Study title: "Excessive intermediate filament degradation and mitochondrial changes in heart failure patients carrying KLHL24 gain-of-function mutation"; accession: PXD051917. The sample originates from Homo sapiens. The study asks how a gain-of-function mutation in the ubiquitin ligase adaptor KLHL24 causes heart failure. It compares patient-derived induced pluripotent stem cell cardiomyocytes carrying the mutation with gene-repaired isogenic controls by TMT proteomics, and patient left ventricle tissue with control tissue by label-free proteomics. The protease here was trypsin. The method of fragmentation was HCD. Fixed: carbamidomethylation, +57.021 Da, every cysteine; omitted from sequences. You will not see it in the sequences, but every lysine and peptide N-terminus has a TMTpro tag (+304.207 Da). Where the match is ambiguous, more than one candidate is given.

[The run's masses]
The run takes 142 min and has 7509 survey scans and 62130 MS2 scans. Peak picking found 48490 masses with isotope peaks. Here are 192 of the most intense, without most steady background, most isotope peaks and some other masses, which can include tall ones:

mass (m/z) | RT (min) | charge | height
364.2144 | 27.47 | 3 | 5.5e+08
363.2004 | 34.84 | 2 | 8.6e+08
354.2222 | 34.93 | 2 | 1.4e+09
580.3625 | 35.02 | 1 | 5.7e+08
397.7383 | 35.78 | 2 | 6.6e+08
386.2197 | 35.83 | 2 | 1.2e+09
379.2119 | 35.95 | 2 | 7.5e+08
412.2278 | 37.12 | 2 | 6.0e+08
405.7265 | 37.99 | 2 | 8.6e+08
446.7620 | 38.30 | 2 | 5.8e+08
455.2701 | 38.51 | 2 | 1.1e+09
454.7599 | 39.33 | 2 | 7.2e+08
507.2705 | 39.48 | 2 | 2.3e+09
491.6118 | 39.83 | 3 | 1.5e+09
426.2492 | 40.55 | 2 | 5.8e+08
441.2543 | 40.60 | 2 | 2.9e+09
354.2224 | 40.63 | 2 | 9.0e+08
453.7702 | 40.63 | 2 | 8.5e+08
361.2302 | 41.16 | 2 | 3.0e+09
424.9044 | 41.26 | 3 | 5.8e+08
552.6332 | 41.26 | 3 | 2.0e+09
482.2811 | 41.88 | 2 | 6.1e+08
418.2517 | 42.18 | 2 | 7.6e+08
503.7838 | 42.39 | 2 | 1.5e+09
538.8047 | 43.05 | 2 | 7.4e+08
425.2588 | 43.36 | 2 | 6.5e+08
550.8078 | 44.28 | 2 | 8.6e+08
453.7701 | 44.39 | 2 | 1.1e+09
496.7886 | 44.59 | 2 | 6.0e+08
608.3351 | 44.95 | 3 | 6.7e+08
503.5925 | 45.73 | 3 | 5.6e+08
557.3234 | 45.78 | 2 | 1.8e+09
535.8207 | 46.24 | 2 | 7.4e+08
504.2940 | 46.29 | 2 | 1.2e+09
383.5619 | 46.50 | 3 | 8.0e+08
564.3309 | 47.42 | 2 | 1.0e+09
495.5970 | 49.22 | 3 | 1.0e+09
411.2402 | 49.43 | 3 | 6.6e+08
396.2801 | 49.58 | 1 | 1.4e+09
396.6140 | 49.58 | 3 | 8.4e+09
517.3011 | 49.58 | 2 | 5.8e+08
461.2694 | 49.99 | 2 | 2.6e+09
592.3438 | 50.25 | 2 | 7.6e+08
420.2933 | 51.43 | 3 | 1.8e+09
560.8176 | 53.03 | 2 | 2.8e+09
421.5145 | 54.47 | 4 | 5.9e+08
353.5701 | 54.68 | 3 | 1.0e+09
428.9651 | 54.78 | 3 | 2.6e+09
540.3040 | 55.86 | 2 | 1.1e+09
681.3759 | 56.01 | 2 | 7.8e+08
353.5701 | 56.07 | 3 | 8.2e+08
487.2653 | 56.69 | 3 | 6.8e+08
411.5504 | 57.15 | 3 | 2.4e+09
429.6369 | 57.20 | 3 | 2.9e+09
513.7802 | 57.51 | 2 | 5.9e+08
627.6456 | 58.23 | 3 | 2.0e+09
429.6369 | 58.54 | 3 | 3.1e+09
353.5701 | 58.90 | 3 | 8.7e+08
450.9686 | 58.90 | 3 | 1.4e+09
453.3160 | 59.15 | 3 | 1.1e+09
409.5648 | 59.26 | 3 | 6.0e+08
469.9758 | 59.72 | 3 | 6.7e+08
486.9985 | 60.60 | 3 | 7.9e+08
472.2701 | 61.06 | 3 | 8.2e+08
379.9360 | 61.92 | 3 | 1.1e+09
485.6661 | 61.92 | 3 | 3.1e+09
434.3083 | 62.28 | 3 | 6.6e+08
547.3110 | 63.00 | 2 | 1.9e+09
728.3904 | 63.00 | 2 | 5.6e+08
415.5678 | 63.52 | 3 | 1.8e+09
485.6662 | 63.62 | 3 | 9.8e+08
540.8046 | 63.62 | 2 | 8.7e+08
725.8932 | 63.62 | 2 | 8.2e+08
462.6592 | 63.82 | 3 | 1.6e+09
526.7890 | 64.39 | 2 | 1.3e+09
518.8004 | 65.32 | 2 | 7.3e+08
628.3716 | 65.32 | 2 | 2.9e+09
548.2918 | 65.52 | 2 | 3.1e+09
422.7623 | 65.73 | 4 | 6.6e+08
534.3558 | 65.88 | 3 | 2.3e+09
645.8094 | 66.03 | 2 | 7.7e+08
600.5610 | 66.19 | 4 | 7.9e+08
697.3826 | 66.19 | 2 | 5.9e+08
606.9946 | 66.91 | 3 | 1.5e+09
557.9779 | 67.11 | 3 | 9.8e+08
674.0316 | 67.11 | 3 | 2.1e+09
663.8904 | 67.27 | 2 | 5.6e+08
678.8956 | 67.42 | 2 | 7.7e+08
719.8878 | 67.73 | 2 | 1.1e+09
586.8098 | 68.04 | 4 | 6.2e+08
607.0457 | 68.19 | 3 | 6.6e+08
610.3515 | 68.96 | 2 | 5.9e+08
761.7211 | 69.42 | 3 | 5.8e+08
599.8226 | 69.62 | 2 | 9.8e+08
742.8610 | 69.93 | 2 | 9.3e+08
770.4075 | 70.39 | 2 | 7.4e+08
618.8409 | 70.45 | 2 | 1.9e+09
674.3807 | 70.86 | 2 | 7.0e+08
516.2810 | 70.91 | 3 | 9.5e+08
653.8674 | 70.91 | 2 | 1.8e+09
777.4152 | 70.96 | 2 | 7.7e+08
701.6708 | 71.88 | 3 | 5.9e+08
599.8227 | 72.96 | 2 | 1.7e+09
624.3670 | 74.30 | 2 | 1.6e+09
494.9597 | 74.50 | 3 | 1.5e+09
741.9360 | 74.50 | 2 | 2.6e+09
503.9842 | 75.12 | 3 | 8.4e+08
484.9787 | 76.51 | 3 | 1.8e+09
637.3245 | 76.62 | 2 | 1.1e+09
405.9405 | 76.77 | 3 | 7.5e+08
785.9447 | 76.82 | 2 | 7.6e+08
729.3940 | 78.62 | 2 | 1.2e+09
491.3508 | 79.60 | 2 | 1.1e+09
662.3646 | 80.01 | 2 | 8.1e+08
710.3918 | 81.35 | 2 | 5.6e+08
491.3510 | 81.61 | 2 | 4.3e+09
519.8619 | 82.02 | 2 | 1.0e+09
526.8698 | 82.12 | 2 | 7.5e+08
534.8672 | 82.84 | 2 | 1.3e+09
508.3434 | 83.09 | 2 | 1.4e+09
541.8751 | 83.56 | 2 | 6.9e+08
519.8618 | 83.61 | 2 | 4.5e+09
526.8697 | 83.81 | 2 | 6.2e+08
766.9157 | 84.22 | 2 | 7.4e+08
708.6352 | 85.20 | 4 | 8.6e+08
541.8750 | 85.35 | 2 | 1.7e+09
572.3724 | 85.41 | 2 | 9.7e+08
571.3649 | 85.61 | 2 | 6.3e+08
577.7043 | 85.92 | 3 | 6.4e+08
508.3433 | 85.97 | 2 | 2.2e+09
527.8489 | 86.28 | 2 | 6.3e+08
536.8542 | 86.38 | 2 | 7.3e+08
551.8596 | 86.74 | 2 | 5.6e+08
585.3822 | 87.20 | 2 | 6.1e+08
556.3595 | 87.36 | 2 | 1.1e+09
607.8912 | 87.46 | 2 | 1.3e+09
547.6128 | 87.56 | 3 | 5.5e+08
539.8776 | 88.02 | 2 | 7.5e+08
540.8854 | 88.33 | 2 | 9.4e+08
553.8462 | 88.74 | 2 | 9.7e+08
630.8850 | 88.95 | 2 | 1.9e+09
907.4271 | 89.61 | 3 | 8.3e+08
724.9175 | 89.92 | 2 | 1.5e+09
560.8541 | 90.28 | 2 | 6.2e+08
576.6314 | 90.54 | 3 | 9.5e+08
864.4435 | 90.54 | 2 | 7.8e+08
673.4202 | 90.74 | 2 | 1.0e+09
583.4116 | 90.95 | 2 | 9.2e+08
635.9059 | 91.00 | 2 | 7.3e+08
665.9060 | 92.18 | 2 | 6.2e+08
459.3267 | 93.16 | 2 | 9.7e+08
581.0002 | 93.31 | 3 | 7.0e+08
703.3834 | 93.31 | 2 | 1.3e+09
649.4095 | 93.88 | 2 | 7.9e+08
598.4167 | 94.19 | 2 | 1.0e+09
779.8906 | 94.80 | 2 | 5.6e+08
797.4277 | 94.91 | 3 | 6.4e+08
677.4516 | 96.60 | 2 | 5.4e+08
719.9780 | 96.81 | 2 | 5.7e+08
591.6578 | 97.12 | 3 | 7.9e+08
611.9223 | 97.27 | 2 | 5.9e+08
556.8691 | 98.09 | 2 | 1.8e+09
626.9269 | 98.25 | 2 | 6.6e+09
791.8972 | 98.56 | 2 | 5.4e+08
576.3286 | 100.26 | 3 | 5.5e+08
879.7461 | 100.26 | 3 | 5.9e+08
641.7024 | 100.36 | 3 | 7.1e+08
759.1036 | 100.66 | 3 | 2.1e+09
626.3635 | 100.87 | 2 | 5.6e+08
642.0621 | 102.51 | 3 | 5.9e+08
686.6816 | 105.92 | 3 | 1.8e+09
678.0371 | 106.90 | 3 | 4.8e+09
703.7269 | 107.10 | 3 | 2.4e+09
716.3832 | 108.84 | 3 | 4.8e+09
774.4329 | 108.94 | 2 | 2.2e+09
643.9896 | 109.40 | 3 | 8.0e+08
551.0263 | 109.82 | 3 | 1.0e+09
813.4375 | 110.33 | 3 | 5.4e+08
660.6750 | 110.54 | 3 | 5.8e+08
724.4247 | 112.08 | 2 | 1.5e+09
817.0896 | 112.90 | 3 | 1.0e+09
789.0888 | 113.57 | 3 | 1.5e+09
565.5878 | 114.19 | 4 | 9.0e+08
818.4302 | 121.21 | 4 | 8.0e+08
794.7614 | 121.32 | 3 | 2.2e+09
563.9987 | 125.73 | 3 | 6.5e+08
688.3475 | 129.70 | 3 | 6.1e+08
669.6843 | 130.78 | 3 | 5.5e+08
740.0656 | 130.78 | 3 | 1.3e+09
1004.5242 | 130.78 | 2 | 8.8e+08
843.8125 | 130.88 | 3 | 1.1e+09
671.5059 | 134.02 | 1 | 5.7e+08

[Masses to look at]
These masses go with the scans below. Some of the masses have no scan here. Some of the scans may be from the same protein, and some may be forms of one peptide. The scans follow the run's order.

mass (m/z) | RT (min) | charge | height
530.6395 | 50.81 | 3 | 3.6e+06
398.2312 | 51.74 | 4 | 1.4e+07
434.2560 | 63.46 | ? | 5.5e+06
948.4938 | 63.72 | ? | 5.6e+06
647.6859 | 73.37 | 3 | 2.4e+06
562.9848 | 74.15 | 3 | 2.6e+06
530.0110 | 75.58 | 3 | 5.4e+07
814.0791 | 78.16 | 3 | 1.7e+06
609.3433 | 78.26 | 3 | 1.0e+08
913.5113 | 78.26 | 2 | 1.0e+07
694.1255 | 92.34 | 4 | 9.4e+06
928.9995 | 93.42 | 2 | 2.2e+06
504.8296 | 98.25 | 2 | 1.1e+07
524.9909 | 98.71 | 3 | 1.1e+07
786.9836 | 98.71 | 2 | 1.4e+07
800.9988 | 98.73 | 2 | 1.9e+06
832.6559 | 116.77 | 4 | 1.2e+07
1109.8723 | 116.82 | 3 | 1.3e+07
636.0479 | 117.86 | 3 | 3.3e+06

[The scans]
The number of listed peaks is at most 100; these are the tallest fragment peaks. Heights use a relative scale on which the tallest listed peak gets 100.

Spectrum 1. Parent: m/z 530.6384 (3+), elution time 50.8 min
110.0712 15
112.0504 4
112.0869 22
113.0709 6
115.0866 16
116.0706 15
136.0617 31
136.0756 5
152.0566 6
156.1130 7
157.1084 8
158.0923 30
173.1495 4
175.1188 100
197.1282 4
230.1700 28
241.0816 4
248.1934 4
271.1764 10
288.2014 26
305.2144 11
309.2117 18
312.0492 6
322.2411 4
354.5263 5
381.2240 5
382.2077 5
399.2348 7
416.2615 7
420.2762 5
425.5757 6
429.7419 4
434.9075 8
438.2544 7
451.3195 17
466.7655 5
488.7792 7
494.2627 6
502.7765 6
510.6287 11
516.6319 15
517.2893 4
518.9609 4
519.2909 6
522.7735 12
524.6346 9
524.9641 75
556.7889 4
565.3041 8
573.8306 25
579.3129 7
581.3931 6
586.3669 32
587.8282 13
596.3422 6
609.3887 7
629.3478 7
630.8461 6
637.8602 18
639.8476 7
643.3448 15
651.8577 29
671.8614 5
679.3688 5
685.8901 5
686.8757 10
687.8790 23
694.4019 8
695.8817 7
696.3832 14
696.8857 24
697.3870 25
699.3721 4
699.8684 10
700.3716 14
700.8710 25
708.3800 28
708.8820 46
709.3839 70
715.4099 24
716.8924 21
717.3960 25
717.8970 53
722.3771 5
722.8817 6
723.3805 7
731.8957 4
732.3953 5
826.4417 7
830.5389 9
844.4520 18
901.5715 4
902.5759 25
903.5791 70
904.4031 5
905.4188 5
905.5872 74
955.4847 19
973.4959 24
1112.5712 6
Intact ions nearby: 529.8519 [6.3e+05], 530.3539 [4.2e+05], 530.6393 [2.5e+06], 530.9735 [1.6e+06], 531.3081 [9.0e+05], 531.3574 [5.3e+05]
Fragment matches: 175.1188 y1, 288.2014 y2, 416.2615 y3, 586.3669 y5, 715.4099 y6, 844.4520 y7, 973.4959 y8, 565.3041 y9(2+), 309.2117 b2(2+), 438.2544 b4(2+), 502.7765 b5(2+), 587.8282 b7(2+), 651.8577 b8(2+), 157.1084 y1-H2O, 158.0923 y1-NH3, 271.1764 y2-NH3, 399.2348 y3-NH3, 826.4417 y7-H2O, 955.4847 y8-H2O, 1112.5712 y9-NH3, 556.7889 y9-NH3(2+), 429.7419 b4-NH3(2+), 494.2627 b5-NH3(2+), 522.7735 b6-NH3(2+), 579.3129 b7-NH3(2+), 643.3448 b8-NH3(2+), 524.6346 precursor-H2O(3+), 524.9641 precursor-NH3(3+), 112.0869 R-NH3 immonium, 305.2144 whole tag
Plausible peptides:
1) RREEEGLQLR (low)
2) RREEEGIQLR (low)
These differ only by I and L, which have the same mass.

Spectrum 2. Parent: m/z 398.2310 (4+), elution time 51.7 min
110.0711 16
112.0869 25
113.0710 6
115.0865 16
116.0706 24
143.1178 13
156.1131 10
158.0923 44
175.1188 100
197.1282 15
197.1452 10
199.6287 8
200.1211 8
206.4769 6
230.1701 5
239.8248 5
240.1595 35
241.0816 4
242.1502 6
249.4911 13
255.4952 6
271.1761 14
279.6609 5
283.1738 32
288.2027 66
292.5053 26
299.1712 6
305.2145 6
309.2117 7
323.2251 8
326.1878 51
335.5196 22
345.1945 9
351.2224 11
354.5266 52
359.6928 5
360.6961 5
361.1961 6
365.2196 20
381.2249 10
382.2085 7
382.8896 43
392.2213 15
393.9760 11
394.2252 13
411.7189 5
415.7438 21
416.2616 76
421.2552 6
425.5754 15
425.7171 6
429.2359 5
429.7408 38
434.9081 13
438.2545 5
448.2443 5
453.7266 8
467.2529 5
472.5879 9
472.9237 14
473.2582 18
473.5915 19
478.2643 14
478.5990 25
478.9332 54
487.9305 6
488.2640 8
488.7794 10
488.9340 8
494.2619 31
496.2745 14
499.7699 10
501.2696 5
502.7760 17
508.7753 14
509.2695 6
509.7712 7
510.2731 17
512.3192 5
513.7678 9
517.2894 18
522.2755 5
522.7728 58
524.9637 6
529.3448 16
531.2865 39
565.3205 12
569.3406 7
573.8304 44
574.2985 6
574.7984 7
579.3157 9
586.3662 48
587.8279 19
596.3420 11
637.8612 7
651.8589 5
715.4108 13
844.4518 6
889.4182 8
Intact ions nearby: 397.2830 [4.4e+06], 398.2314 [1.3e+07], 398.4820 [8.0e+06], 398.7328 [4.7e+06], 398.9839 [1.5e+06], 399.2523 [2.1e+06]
Fragment matches: 175.1188 y1, 288.2027 y2, 416.2616 y3, 529.3448 y4, 586.3662 y5, 715.4108 y6, 844.4518 y7, 309.2117 b2(2+), 206.4769 b2(3+), 249.4911 b3(3+), 438.2545 b4(2+), 292.5053 b4(3+), 502.7760 b5(2+), 335.5196 b5(3+), 531.2865 b6(2+), 354.5266 b6(3+), 587.8279 b7(2+), 392.2213 b7(3+), 651.8589 b8(2+), 434.9081 b8(3+), 158.0923 y1-NH3, 271.1761 y2-NH3, 200.1211 y3-NH3(2+), 512.3192 y4-NH3, 569.3406 y5-NH3, 365.2196 b3-NH3(2+), 429.7408 b4-NH3(2+), 494.2619 b5-NH3(2+), 522.2755 b6-H2O(2+), 522.7728 b6-NH3(2+), 579.3157 b7-NH3(2+), 393.9760 precursor-NH3(4+), 242.1502 internal-LQ, 299.1712 internal-GLQ, 112.0869 R-NH3 immonium, 305.2145 whole tag, 394.2252 precursor-NH3(4+) isotope
Plausible peptides:
1) RREEEGLQLR (low)
2) RREEEGIQLR (low)
These differ only by I and L, which have the same mass.

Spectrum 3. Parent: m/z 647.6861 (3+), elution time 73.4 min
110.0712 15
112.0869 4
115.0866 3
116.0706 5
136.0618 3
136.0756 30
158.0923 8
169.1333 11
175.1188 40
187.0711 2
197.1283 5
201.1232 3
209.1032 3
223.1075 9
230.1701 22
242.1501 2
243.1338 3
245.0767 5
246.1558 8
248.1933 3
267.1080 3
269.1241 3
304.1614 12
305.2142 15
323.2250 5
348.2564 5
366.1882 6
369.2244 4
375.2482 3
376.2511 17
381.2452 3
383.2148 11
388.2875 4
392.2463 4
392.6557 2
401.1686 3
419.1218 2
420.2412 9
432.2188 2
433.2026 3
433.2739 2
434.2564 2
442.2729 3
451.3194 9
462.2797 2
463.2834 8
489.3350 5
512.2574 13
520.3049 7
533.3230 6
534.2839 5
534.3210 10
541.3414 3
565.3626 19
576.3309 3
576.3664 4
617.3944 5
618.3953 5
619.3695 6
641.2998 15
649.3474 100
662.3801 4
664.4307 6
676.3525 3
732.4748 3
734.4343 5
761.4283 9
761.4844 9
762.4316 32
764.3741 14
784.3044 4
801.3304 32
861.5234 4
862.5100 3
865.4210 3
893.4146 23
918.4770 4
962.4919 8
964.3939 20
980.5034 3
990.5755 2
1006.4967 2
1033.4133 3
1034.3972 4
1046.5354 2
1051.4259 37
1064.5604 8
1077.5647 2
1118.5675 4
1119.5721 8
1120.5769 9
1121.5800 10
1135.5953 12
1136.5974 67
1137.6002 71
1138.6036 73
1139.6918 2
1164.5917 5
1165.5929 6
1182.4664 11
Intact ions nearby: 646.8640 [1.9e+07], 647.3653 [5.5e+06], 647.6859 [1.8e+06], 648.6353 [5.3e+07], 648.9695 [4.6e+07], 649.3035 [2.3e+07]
Fragment matches: 451.3194 y1, 565.3626 y2, 664.4307 y3, 761.4844 y4, 381.2452 y4(2+), 392.2463 b1, 520.3049 b2, 649.3474 b3, 764.3741 b4, 893.4146 b5, 1006.4967 b6, 865.4210 a5, 305.2142 whole tag
Plausible peptides:
1) SQEDEISSPVNK (high)
Looks chimeric with: ASADLMSYCEEHAR, charge 3, m/z 648.64; its peaks: 175.1188 y1, 246.1558 y2, 383.2148 y3, 463.2834 b2, 512.2574 y4, 534.3210 b3, 641.2998 y5, 762.4316 b5, 801.3304 y6, 964.3939 y7, 980.5034 b7, 1051.4259 y8, 1182.4664 y9

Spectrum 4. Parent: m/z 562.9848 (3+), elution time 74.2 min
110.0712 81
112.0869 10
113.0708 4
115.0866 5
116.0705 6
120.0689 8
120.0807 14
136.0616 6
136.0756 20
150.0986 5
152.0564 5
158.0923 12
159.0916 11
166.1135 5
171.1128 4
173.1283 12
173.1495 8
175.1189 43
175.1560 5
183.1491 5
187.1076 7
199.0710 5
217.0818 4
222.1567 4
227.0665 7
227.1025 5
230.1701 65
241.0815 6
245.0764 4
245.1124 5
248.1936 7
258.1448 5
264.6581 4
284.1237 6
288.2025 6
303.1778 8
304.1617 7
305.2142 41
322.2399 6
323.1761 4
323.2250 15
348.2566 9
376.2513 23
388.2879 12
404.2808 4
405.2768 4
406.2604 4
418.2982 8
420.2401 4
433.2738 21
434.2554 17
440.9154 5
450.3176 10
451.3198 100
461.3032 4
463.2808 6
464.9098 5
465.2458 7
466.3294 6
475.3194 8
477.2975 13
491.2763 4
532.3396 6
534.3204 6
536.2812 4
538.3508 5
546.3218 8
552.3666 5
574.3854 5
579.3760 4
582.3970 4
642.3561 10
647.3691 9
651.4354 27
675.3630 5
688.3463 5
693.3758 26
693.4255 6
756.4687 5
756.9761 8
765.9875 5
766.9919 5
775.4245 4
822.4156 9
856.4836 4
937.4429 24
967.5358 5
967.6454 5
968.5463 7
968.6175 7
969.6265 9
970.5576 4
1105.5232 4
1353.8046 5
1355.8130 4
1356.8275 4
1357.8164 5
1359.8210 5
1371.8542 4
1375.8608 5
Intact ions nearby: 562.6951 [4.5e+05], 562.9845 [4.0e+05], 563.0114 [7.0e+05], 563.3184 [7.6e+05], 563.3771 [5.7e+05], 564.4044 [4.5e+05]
Fragment matches: 451.3198 y1, 651.4354 y3, 433.2738 y5(2+), 376.2513 b1, 477.2975 b2, 693.3758 b4, 822.4156 b5, 937.4429 b6, 546.3218 b3-H2O, 675.3630 b4-H2O, 1105.5232 b8-H2O, 348.2566 a1, 305.2142 whole tag
Plausible peptides:
1) ATSEEDVSIK (high)

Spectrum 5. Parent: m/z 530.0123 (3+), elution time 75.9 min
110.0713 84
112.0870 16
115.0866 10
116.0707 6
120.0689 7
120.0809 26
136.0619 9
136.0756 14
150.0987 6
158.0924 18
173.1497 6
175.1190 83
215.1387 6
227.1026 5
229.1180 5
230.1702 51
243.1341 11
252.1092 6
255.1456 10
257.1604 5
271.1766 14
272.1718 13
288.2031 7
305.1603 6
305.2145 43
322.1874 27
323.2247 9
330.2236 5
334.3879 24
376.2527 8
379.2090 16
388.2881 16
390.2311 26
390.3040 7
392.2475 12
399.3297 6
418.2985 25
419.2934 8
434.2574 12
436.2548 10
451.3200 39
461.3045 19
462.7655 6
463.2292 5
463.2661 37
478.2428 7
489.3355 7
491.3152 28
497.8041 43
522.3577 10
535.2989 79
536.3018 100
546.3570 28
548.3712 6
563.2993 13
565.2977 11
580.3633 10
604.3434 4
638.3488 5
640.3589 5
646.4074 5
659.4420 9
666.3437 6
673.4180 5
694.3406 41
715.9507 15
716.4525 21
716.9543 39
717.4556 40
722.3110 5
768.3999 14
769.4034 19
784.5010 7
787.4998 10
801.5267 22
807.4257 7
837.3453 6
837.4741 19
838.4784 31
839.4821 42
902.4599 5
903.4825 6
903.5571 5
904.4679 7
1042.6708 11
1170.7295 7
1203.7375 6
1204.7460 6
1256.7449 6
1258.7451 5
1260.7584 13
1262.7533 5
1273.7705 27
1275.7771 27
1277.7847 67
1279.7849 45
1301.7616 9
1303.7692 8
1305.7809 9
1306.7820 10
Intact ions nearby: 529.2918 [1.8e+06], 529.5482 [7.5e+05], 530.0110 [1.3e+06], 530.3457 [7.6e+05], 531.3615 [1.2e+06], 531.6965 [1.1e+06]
Fragment matches: 175.1190 y1, 272.1718 y2, 801.5267 y4, 1042.6708 y6, 1170.7295 y7, 418.2985 b1, 546.3570 b2, 659.4420 b3, 787.4998 b4, 158.0924 y1-NH3, 255.1456 y2-NH3, 784.5010 y4-NH3, 390.3040 a1, 112.0870 R-NH3 immonium, 305.2145 whole tag
Plausible peptides:
1) LQLQPKPR (fairly high)

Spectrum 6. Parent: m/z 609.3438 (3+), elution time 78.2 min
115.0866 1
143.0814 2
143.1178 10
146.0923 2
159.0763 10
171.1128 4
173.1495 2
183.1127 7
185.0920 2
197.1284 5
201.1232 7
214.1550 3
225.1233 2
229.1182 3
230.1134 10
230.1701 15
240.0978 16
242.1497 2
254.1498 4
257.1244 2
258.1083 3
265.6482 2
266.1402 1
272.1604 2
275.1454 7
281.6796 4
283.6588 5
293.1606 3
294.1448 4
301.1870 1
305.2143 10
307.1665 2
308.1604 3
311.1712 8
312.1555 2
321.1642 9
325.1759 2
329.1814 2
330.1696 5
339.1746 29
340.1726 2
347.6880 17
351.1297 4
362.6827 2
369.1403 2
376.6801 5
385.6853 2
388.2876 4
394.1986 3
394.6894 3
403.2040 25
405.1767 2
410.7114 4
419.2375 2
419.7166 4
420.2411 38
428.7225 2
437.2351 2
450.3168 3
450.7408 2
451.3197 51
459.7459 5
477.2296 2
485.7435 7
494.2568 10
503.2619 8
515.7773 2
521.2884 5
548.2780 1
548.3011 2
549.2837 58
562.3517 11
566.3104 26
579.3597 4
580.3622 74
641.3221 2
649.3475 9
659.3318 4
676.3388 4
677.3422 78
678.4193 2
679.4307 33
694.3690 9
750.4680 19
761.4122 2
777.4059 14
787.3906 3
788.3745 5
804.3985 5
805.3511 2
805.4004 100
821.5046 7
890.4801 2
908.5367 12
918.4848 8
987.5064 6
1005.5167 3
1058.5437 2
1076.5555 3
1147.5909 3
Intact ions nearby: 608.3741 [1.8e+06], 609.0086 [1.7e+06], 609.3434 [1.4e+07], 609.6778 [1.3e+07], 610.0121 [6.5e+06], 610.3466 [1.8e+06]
Fragment matches: 451.3197 y1, 580.3622 y2, 679.4307 y3, 750.4680 y4, 821.5046 y5, 908.5367 y6, 420.2411 b1, 549.2837 b2, 677.3422 b3, 805.4004 b4, 918.4848 b5, 1005.5167 b6, 1076.5555 b7, 1147.5909 b8, 562.3517 y2-H2O, 281.6796 y2-H2O(2+), 659.3318 b3-H2O, 787.3906 b4-H2O, 788.3745 b4-NH3, 987.5064 b6-H2O, 1058.5437 b7-H2O, 521.2884 a2, 649.3475 a3, 777.4059 a4, 115.0866 internal-AA-CO, 143.0814 internal-AA, 143.1178 internal-AV-CO, 159.0763 internal-SA, 171.1128 internal-AV, 183.1127 internal-IS-H2O, 201.1232 internal-IS, 214.1550 internal-QI-CO, 229.1182 internal-VE, 230.1134 internal-SAA, 240.0978 internal-EQ-H2O, 242.1497 internal-QI, 254.1498 internal-ISA-H2O, 257.1244 internal-QQ, 258.1083 internal-EQ, 272.1604 internal-ISA, 311.1712 internal-QIS-H2O, 329.1814 internal-QIS, 305.2143 whole tag
Plausible peptides:
1) DEQQISAAVEK (high)

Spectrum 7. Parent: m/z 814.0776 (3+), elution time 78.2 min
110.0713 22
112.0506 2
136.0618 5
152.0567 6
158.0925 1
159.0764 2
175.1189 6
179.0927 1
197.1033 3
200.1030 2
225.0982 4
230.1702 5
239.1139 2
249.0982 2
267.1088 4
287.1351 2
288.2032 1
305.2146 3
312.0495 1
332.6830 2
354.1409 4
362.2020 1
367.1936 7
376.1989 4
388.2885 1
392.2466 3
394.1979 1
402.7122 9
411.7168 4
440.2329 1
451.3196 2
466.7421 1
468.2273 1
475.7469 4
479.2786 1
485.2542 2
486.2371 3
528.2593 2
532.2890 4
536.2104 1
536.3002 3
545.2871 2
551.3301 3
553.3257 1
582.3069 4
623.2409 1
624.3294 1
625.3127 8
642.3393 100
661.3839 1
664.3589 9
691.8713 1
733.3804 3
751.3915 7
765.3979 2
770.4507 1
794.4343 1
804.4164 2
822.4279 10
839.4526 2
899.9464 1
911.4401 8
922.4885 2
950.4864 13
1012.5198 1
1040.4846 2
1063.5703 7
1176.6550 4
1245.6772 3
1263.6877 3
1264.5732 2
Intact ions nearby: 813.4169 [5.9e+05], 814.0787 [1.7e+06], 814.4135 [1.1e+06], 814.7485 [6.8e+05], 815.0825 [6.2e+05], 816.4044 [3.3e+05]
Fragment matches: 175.1189 y1, 288.2032 y2, 545.2871 y4, 642.3393 y5, 911.4401 y8, 1040.4846 y9, 1264.5732 y11, 392.2466 b1, 479.2786 b2, 536.3002 b3, 664.3589 b4, 751.3915 b5, 822.4279 b6, 950.4864 b7, 1063.5703 b8, 1176.6550 b9, 1263.6877 b10, 765.3979 b12(2+), 899.9464 b15(2+), 158.0925 y1-NH3, 528.2593 y4-NH3, 625.3127 y5-NH3, 733.3804 b5-H2O, 804.4164 b6-H2O, 1245.6772 b10-H2O, 691.8713 b11-H2O(2+), 794.4343 a6, 922.4885 a7, 159.0764 internal-SA, 197.1033 internal-SH-CO, 200.1030 internal-AQ, 225.0982 internal-SH, 239.1139 internal-HE-CO, 249.0982 internal-HE-H2O, 267.1088 internal-HE, 287.1351 internal-QSA, 354.1409 internal-SHE, 468.2273 internal-PPCL, 110.0713 H immonium, 305.2146 whole tag
Plausible peptides:
1) SSGQSAQLLSHEPGDPPCLR (high)

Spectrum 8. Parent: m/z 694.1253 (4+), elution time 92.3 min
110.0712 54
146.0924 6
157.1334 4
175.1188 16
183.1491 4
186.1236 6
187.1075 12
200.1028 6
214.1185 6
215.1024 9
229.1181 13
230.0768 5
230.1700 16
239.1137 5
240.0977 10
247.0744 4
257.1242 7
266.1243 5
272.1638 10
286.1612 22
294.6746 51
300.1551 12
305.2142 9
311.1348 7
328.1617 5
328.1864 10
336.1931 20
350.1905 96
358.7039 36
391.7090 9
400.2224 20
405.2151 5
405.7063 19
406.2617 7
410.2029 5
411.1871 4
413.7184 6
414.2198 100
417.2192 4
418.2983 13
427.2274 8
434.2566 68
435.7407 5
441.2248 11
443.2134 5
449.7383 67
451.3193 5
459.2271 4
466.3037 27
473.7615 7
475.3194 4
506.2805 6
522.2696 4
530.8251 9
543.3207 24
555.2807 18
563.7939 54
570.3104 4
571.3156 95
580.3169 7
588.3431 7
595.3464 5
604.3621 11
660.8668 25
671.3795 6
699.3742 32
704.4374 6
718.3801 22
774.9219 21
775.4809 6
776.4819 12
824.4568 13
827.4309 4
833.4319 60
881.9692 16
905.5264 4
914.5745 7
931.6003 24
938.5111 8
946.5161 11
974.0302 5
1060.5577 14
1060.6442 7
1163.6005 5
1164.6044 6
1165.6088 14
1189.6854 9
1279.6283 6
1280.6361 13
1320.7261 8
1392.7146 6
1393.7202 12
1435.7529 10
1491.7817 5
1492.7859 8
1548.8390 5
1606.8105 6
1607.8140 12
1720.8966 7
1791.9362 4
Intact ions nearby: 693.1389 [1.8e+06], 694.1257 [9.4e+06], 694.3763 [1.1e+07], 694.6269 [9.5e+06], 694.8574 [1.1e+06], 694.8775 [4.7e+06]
Fragment matches: 175.1188 y1, 931.6003 y5, 466.3037 y5(2+), 1060.6442 y6, 530.8251 y6(2+), 1189.6854 y7, 595.3464 y7(2+), 1320.7261 y8, 660.8668 y8(2+), 1435.7529 y9, 718.3801 y9(2+), 1548.8390 y10, 774.9219 y10(2+), 824.4568 y11(2+), 881.9692 y12(2+), 938.5111 y13(2+), 974.0302 y14(2+), 434.2566 b1, 571.3156 b2, 286.1612 b2(2+), 699.3742 b3, 350.1905 b3(2+), 827.4309 b4, 414.2198 b4(2+), 449.7383 b5(2+), 506.2805 b6(2+), 563.7939 b7(2+), 704.4374 y3-NH3, 914.5745 y5-NH3, 405.2151 b4-H2O(2+), 405.7063 b4-NH3(2+), 441.2248 b5-NH3(2+), 555.2807 b7-NH3(2+), 406.2617 a1, 543.3207 a2, 671.3795 a3, 187.1075 internal-DV-CO, 200.1028 internal-QA, 215.1024 internal-DV, 229.1181 internal-LD, 247.0744 internal-DM, 257.1242 internal-QQ, 266.1243 internal-HQ, 300.1551 internal-ALD, 328.1617 internal-QQA, 328.1864 internal-LDV, 443.2134 internal-DVLD, 459.2271 internal-VLDM, 110.0712 H immonium, 305.2142 whole tag
Plausible peptides:
1) EHQQALDVLDMEEPINKR (high)

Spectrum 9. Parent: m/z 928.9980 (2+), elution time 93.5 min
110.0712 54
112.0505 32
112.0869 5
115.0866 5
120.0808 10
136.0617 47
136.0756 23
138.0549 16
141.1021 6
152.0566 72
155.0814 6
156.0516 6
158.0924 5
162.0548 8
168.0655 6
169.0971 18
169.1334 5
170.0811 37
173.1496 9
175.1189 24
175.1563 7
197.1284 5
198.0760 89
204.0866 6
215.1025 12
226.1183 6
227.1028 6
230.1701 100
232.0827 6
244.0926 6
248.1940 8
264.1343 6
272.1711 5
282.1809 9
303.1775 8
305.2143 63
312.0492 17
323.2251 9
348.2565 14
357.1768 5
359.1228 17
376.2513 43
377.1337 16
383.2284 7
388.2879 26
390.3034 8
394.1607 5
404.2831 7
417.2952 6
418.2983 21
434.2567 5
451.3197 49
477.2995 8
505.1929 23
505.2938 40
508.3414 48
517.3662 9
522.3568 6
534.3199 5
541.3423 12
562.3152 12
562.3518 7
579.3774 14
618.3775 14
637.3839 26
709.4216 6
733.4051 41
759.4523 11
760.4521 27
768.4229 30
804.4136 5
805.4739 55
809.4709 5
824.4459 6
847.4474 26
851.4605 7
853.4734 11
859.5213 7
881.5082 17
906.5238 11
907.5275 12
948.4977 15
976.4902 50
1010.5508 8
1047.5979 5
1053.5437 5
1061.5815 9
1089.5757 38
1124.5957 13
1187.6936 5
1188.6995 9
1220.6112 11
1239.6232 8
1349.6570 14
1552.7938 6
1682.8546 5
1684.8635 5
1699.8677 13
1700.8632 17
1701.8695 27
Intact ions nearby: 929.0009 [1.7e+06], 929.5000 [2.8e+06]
Fragment matches: 451.3197 y1, 508.3414 y2, 637.3839 y3, 768.4229 y4, 881.5082 y5, 1010.5508 y6, 1124.5957 y7, 1239.6232 y8, 376.2513 b1, 505.2938 b2, 618.3775 b3, 733.4051 b4, 847.4474 b5, 976.4902 b6, 1089.5757 b7, 1220.6112 b8, 1349.6570 b9, 348.2565 a1, 477.2995 a2, 948.4977 a6, 1061.5815 a7, 357.1768 internal-NEL, 305.2143 whole tag
Plausible peptides:
1) AELDNELMEGK (high)

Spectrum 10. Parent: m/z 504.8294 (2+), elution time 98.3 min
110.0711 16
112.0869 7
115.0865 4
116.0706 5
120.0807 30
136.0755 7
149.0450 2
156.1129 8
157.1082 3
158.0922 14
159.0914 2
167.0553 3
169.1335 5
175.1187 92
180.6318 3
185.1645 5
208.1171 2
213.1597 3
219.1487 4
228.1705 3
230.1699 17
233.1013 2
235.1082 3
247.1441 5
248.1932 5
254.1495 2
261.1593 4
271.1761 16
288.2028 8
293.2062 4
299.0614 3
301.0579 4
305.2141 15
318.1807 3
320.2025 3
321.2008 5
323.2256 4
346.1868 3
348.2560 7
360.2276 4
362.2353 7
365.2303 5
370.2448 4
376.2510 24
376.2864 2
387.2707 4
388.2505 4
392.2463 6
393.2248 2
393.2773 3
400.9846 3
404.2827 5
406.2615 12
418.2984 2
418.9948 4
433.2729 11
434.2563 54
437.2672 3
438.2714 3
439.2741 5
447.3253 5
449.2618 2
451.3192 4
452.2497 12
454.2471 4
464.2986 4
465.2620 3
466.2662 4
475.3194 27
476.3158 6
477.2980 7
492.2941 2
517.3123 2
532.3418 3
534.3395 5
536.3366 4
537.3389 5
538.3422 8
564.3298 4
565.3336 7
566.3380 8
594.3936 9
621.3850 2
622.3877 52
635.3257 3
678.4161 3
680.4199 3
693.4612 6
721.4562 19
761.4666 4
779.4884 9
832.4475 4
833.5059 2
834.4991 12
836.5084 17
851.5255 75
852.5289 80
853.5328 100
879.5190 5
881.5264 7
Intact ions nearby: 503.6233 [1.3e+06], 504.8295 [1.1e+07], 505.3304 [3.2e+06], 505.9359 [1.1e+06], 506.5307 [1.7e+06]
Fragment matches: no assignments
Plausible peptides: no reliable match

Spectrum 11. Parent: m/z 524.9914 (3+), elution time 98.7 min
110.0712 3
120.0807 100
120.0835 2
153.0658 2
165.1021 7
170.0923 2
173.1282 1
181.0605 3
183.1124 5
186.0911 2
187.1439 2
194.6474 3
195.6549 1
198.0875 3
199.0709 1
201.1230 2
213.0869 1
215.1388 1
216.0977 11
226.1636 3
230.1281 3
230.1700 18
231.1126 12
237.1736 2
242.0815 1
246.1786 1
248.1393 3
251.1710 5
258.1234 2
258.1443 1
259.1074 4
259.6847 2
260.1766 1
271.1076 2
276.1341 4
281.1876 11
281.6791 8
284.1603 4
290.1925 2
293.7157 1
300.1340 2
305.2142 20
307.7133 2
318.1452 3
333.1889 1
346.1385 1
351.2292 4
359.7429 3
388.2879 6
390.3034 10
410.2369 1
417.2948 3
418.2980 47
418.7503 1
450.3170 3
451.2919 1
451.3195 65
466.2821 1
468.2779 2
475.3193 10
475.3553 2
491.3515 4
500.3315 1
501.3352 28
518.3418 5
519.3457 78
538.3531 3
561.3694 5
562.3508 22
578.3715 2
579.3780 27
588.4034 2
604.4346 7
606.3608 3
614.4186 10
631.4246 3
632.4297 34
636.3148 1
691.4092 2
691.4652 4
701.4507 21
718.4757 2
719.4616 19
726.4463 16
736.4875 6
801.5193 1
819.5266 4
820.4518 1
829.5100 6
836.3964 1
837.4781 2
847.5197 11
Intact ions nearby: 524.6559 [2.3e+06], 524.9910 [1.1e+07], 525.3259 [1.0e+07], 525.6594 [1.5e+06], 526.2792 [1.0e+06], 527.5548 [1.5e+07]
Fragment matches: 451.3195 y1, 226.1636 y1(2+), 579.3780 y2, 290.1925 y2(2+), 726.4463 y3, 418.2980 b1, 519.3457 b2, 632.4297 b3, 719.4616 b4, 847.5197 b5, 561.3694 y2-H2O, 562.3508 y2-NH3, 281.6791 y2-NH3(2+), 837.4781 y4-NH3, 501.3352 b2-H2O, 614.4186 b3-H2O, 701.4507 b4-H2O, 829.5100 b5-H2O, 390.3034 a1, 491.3515 a2, 604.4346 a3, 691.4652 a4, 819.5266 a5, 173.1282 internal-LS-CO, 183.1124 internal-LS-H2O, 187.1439 internal-TL-CO, 198.0875 internal-SQ-H2O, 201.1230 internal-LS, 215.1388 internal-TL, 216.0977 internal-SQ, 248.1393 internal-QF-CO, 276.1341 internal-QF, 120.0807 F immonium, 305.2142 whole tag
Plausible peptides:
1) LTLSQFQK (high)

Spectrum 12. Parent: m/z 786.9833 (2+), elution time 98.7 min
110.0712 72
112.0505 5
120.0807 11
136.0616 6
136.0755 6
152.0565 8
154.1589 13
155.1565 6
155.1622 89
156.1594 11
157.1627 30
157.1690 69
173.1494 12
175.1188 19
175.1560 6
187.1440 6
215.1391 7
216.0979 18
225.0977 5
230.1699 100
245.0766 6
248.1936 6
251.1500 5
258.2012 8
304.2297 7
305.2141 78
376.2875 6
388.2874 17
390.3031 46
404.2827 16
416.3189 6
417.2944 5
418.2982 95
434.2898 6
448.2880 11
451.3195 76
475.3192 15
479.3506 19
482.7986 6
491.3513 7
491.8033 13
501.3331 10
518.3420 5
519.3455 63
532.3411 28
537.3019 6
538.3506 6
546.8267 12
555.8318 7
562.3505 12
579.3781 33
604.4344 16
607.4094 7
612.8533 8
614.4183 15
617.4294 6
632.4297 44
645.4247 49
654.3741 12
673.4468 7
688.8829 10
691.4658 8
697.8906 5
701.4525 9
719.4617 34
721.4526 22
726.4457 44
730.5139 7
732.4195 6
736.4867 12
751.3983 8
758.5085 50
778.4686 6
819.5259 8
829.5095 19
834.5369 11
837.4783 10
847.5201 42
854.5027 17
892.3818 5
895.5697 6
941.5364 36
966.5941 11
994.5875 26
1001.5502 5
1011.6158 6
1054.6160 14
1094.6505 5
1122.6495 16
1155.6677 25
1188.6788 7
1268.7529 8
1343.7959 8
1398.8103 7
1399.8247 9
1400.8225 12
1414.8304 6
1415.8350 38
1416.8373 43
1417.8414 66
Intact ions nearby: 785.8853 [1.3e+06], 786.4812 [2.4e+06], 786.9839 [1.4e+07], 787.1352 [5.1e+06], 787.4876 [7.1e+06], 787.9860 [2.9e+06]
Same neutral mass as scan 11, in a different charge state and at about the same time. The peaks in common include that scan's b1, b2, b3, b4, b5, y1, y2 and y3.
Fragment matches: 451.3195 y1, 579.3781 y2, 726.4457 y3, 854.5027 y4, 941.5364 y5, 1054.6160 y6, 1155.6677 y7, 418.2982 b1, 519.3455 b2, 632.4297 b3, 719.4617 b4, 847.5201 b5, 994.5875 b6, 1122.6495 b7, 434.2898 y1-NH3, 562.3505 y2-NH3, 837.4783 y4-NH3, 501.3331 b2-H2O, 614.4183 b3-H2O, 701.4525 b4-H2O, 829.5095 b5-H2O, 390.3031 a1, 491.3513 a2, 604.4344 a3, 691.4658 a4, 819.5259 a5, 966.5941 a6, 1094.6505 a7, 778.4686 precursor-NH3(2+), 120.0807 F immonium, 305.2141 whole tag
Plausible peptides:
1) LTLSQFQK (high)

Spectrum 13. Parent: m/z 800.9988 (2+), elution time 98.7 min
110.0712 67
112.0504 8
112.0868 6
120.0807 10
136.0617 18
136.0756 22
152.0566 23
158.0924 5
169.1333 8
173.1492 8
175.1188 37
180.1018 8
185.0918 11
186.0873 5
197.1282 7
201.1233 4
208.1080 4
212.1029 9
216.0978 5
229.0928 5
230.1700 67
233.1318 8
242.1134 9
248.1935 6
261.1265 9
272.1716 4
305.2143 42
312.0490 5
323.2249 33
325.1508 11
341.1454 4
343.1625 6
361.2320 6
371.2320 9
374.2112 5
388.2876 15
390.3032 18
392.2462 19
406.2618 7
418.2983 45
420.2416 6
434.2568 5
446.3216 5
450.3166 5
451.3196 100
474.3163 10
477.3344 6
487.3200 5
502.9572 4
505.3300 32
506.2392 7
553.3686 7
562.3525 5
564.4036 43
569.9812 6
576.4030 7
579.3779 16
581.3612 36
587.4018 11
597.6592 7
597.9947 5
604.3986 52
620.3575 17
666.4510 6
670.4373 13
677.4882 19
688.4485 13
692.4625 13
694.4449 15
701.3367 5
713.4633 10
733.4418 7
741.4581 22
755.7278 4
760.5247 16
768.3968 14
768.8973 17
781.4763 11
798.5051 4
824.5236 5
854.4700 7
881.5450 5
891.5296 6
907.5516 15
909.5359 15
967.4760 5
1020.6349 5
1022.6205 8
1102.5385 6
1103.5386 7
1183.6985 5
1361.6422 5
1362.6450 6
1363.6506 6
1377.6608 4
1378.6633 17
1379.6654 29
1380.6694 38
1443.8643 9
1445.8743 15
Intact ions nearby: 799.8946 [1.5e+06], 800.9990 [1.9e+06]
Fragment matches: 451.3196 y1, 579.3779 y2, 692.4625 y3, 907.5516 y5, 1020.6349 y6, 1183.6985 y7, 418.2983 b1, 581.3612 b2, 694.4449 b3, 781.4763 b4, 909.5359 b5, 1022.6205 b6, 562.3525 y2-NH3, 891.5296 b5-H2O, 390.3032 a1, 553.3686 a2, 666.4510 a3, 881.5450 a5, 136.0756 Y immonium, 305.2143 whole tag
Plausible peptides:
1) LYISQLQK (high)

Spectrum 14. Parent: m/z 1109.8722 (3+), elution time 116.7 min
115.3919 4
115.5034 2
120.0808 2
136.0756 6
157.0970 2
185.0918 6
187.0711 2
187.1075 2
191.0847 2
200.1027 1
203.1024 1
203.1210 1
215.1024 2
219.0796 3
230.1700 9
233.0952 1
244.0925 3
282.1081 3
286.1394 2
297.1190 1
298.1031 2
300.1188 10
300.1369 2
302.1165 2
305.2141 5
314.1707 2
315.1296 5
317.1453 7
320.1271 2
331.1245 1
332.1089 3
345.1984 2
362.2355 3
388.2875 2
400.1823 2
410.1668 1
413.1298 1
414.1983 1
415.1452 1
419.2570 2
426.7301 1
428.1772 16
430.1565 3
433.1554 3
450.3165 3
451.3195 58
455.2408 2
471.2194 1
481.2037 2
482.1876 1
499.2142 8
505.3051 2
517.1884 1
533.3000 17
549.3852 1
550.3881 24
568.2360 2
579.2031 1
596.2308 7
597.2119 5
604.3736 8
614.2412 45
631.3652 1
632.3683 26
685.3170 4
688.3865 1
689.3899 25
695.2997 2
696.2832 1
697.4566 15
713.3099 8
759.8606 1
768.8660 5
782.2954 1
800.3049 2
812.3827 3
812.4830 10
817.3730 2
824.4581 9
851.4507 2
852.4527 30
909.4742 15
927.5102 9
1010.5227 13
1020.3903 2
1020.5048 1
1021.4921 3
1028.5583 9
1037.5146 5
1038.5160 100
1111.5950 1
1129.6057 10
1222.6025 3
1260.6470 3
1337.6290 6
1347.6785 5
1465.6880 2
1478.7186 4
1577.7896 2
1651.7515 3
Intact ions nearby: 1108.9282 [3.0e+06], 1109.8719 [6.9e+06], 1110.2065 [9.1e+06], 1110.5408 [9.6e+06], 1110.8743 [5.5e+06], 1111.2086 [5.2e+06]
Fragment matches: 451.3195 y1, 550.3881 y2, 697.4566 y3, 812.4830 y4, 927.5102 y5, 1028.5583 y6, 1129.6057 y7, 1260.6470 y8, 1347.6785 y9, 1478.7186 y10, 1577.7896 y11, 362.2355 b1, 419.2570 b2, 533.3000 b3, 632.3683 b4, 689.3899 b5, 852.4527 b6, 909.4742 b7, 1038.5160 b8, 1222.6025 b10, 1337.6290 b11, 1465.6880 b12, 1651.7515 b14, 1111.5950 y7-H2O, 1020.5048 b8-H2O, 1021.4921 b8-NH3, 505.3051 a3, 604.3736 a4, 824.4581 a6, 1010.5227 a8, 157.0970 internal-VG, 185.0918 internal-PS, 187.0711 internal-GE, 187.1075 internal-DV-CO, 191.0847 internal-MS-CO, 200.1027 internal-QA, 203.1024 internal-TT, 215.1024 internal-DV, 219.0796 internal-MS, 233.0952 internal-MT, 244.0925 internal-DQ, 282.1081 internal-PSD-H2O, 286.1394 internal-ADV, 300.1188 internal-PSD, 302.1165 internal-SMT-H2O, 314.1707 internal-DVV, 315.1296 internal-DQA, 320.1271 internal-SMT, 331.1245 internal-SDQ, 332.1089 internal-TDD, 414.1983 internal-QADV, 428.1772 internal-PSDQ, 430.1565 internal-DQAD, 433.1554 internal-TTDD, 499.2142 internal-PSDQA, 614.2412 internal-PSDQAD, 120.0808 F immonium, 136.0756 Y immonium, 305.2141 whole tag
Plausible peptides:
1) GGNVGYGEPSDQADVVMSMTTDDFVK (high)

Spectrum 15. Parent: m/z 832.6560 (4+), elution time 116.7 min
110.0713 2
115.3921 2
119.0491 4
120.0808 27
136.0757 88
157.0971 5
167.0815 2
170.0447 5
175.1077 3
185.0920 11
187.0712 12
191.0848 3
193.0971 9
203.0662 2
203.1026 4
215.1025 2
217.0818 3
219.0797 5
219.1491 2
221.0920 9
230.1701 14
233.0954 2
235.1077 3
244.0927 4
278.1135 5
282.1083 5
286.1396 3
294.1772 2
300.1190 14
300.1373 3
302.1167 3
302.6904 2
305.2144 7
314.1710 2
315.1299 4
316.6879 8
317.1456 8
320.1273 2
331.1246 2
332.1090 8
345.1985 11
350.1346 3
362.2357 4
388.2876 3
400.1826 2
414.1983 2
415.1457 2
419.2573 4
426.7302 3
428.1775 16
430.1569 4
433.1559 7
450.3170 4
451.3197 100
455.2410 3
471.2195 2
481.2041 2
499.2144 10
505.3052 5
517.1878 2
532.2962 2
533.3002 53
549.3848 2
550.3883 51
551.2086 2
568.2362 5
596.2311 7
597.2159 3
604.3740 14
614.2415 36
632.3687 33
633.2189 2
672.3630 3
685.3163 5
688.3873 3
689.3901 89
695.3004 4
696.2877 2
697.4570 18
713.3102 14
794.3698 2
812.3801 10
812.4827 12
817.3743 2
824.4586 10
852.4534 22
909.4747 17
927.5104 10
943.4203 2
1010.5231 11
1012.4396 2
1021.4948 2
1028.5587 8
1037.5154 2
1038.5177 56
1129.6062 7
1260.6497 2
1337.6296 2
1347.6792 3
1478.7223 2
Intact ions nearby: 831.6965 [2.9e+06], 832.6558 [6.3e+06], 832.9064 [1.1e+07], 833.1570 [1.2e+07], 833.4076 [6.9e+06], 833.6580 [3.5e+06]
The same neutral mass as scan 14, in a different charge state and at about the same time. Shared peaks include that scan's y3, y4, y5, y6, y7, y8, y9 and y10.
Fragment matches: 451.3197 y1, 550.3883 y2, 697.4570 y3, 812.4827 y4, 927.5104 y5, 1028.5587 y6, 1129.6062 y7, 1260.6497 y8, 1347.6792 y9, 1478.7223 y10, 362.2357 b1, 419.2573 b2, 533.3002 b3, 632.3687 b4, 689.3901 b5, 852.4534 b6, 909.4747 b7, 1038.5177 b8, 1337.6296 b11, 672.3630 b5-NH3, 1021.4948 b8-NH3, 505.3052 a3, 604.3740 a4, 824.4586 a6, 1010.5231 a8, 157.0971 internal-VG, 167.0815 internal-PS-H2O, 175.1077 internal-TT-CO, 185.0920 internal-PS, 187.0712 internal-GE, 191.0848 internal-MS-CO, 193.0971 internal-GY-CO, 203.0662 internal-SD, 203.1026 internal-TT, 215.1025 internal-DV, 217.0818 internal-TD, 219.0797 internal-MS, 221.0920 internal-GY, 233.0954 internal-MT, 244.0927 internal-DQ, 278.1135 internal-GYG, 282.1083 internal-PSD-H2O, 286.1396 internal-ADV, 300.1190 internal-PSD, 302.1167 internal-SMT-H2O, 314.1710 internal-DVV, 315.1299 internal-DQA, 320.1273 internal-SMT, 331.1246 internal-SDQ, 332.1090 internal-TDD, 350.1346 internal-YGE, 414.1983 internal-QADV, 428.1775 internal-PSDQ, 430.1569 internal-DQAD, 433.1559 internal-TTDD, 499.2144 internal-PSDQA, 614.2415 internal-PSDQAD, 120.0808 F immonium, 136.0757 Y immonium, 305.2144 whole tag
Plausible peptides:
1) GGNVGYGEPSDQADVVMSMTTDDFVK (high)

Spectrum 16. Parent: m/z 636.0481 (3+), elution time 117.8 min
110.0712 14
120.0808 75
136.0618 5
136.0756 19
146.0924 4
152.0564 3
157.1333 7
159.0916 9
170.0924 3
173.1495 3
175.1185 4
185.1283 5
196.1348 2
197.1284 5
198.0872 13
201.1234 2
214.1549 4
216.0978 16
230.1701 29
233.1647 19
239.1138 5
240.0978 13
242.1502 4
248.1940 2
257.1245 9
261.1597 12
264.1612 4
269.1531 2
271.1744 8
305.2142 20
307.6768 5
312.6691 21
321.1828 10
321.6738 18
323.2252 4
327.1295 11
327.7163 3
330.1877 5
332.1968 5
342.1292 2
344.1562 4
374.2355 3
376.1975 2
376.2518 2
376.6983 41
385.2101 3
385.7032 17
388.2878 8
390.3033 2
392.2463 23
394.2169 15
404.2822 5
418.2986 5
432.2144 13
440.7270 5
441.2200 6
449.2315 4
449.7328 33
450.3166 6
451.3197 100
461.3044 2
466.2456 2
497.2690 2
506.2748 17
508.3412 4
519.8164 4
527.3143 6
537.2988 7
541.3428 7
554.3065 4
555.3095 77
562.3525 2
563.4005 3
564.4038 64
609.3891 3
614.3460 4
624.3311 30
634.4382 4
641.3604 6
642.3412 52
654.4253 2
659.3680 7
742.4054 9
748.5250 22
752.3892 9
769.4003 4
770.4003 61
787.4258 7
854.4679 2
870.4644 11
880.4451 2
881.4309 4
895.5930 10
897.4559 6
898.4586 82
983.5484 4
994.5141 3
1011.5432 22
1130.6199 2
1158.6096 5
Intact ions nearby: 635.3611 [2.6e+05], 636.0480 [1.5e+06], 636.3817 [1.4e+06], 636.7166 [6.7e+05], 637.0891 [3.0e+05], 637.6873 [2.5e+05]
Fragment matches: 451.3197 y1, 564.4038 y2, 748.5250 y4, 895.5930 y5, 392.2463 b1, 555.3095 b2, 642.3412 b3, 770.4003 b4, 898.4586 b5, 1011.5432 b6, 1158.6096 b7, 537.2988 b2-H2O, 624.3311 b3-H2O, 752.3892 b4-H2O, 880.4451 b5-H2O, 881.4309 b5-NH3, 994.5141 b6-NH3, 527.3143 a2, 614.3460 a3, 742.4054 a4, 870.4644 a5, 983.5484 a6, 1130.6199 a7, 157.1333 internal-LA-CO, 185.1283 internal-LA, 198.0872 internal-SQ-H2O, 214.1549 internal-QL-CO, 216.0978 internal-SQ, 233.1647 internal-LF-CO, 242.1502 internal-QL, 257.1245 internal-QQ, 261.1597 internal-LF, 332.1968 internal-FLA, 344.1562 internal-SQQ, 120.0808 F immonium, 136.0756 Y immonium, 305.2142 whole tag
Plausible peptides:
1) SYSQQLFLALK (high)

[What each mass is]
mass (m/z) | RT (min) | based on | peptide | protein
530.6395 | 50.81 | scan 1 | RREEEGLQLR (I or L uncertain) | KPNA1 (or a close relative)
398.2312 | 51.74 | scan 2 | RREEEGLQLR (I or L uncertain) | KPNA1 (or a close relative)
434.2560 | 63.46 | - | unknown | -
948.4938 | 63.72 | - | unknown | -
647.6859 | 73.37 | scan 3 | SQEDEISSPVNK | RIF1
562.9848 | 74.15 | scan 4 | ATSEEDVSIK | RIF1
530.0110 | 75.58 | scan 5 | LQLQPKPR | HSDL2
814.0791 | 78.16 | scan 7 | SSGQSAQLLSHEPGDPPCLR | NUP93
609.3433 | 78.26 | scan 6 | DEQQISAAVEK | HSDL2
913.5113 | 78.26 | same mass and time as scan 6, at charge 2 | DEQQISAAVEK | HSDL2
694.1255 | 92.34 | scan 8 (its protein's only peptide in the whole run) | EHQQALDVLDMEEPINKR | CDC16 (rests on one peptide)
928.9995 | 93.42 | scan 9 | AELDNELMEGK | PRP4K
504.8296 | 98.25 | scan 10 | unknown | -
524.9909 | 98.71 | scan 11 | LTLSQFQK | NUP93
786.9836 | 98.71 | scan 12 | LTLSQFQK | NUP93
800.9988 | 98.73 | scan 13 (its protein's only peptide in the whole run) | LYISQLQK | BRMS1L (rests on one peptide)
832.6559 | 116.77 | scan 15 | GGNVGYGEPSDQADVVMSMTTDDFVK | HSDL2
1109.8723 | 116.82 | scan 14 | GGNVGYGEPSDQADVVMSMTTDDFVK | HSDL2
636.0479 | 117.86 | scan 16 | SYSQQLFLALK | PRP4K

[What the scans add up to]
- Scans 3 and 4: 2 peptides of Telomere-associated protein RIF1 (RIF1, Q5UIP0). These scans cover residues 1606-1615 and 2189-2200 of its 2472 residues.
- Scans 5, 6, 14 and 15: 3 peptides of Hydroxysteroid dehydrogenase-like protein 2 (HSDL2, Q6YN16). These scans cover residues 77-87, 299-306 and 353-378 of its 418 residues.
- Scans 7, 11 and 12: 2 peptides of Nuclear pore complex protein Nup93 (NUP93, Q8N1F7). These scans cover residues 435-442 and 505-524 of its 819 residues.
- Scans 9 and 16: 2 peptides of Serine/threonine-protein kinase PRP4 homolog (PRP4K, Q13523). These scans cover residues 118-128 and 794-804 of its 1007 residues.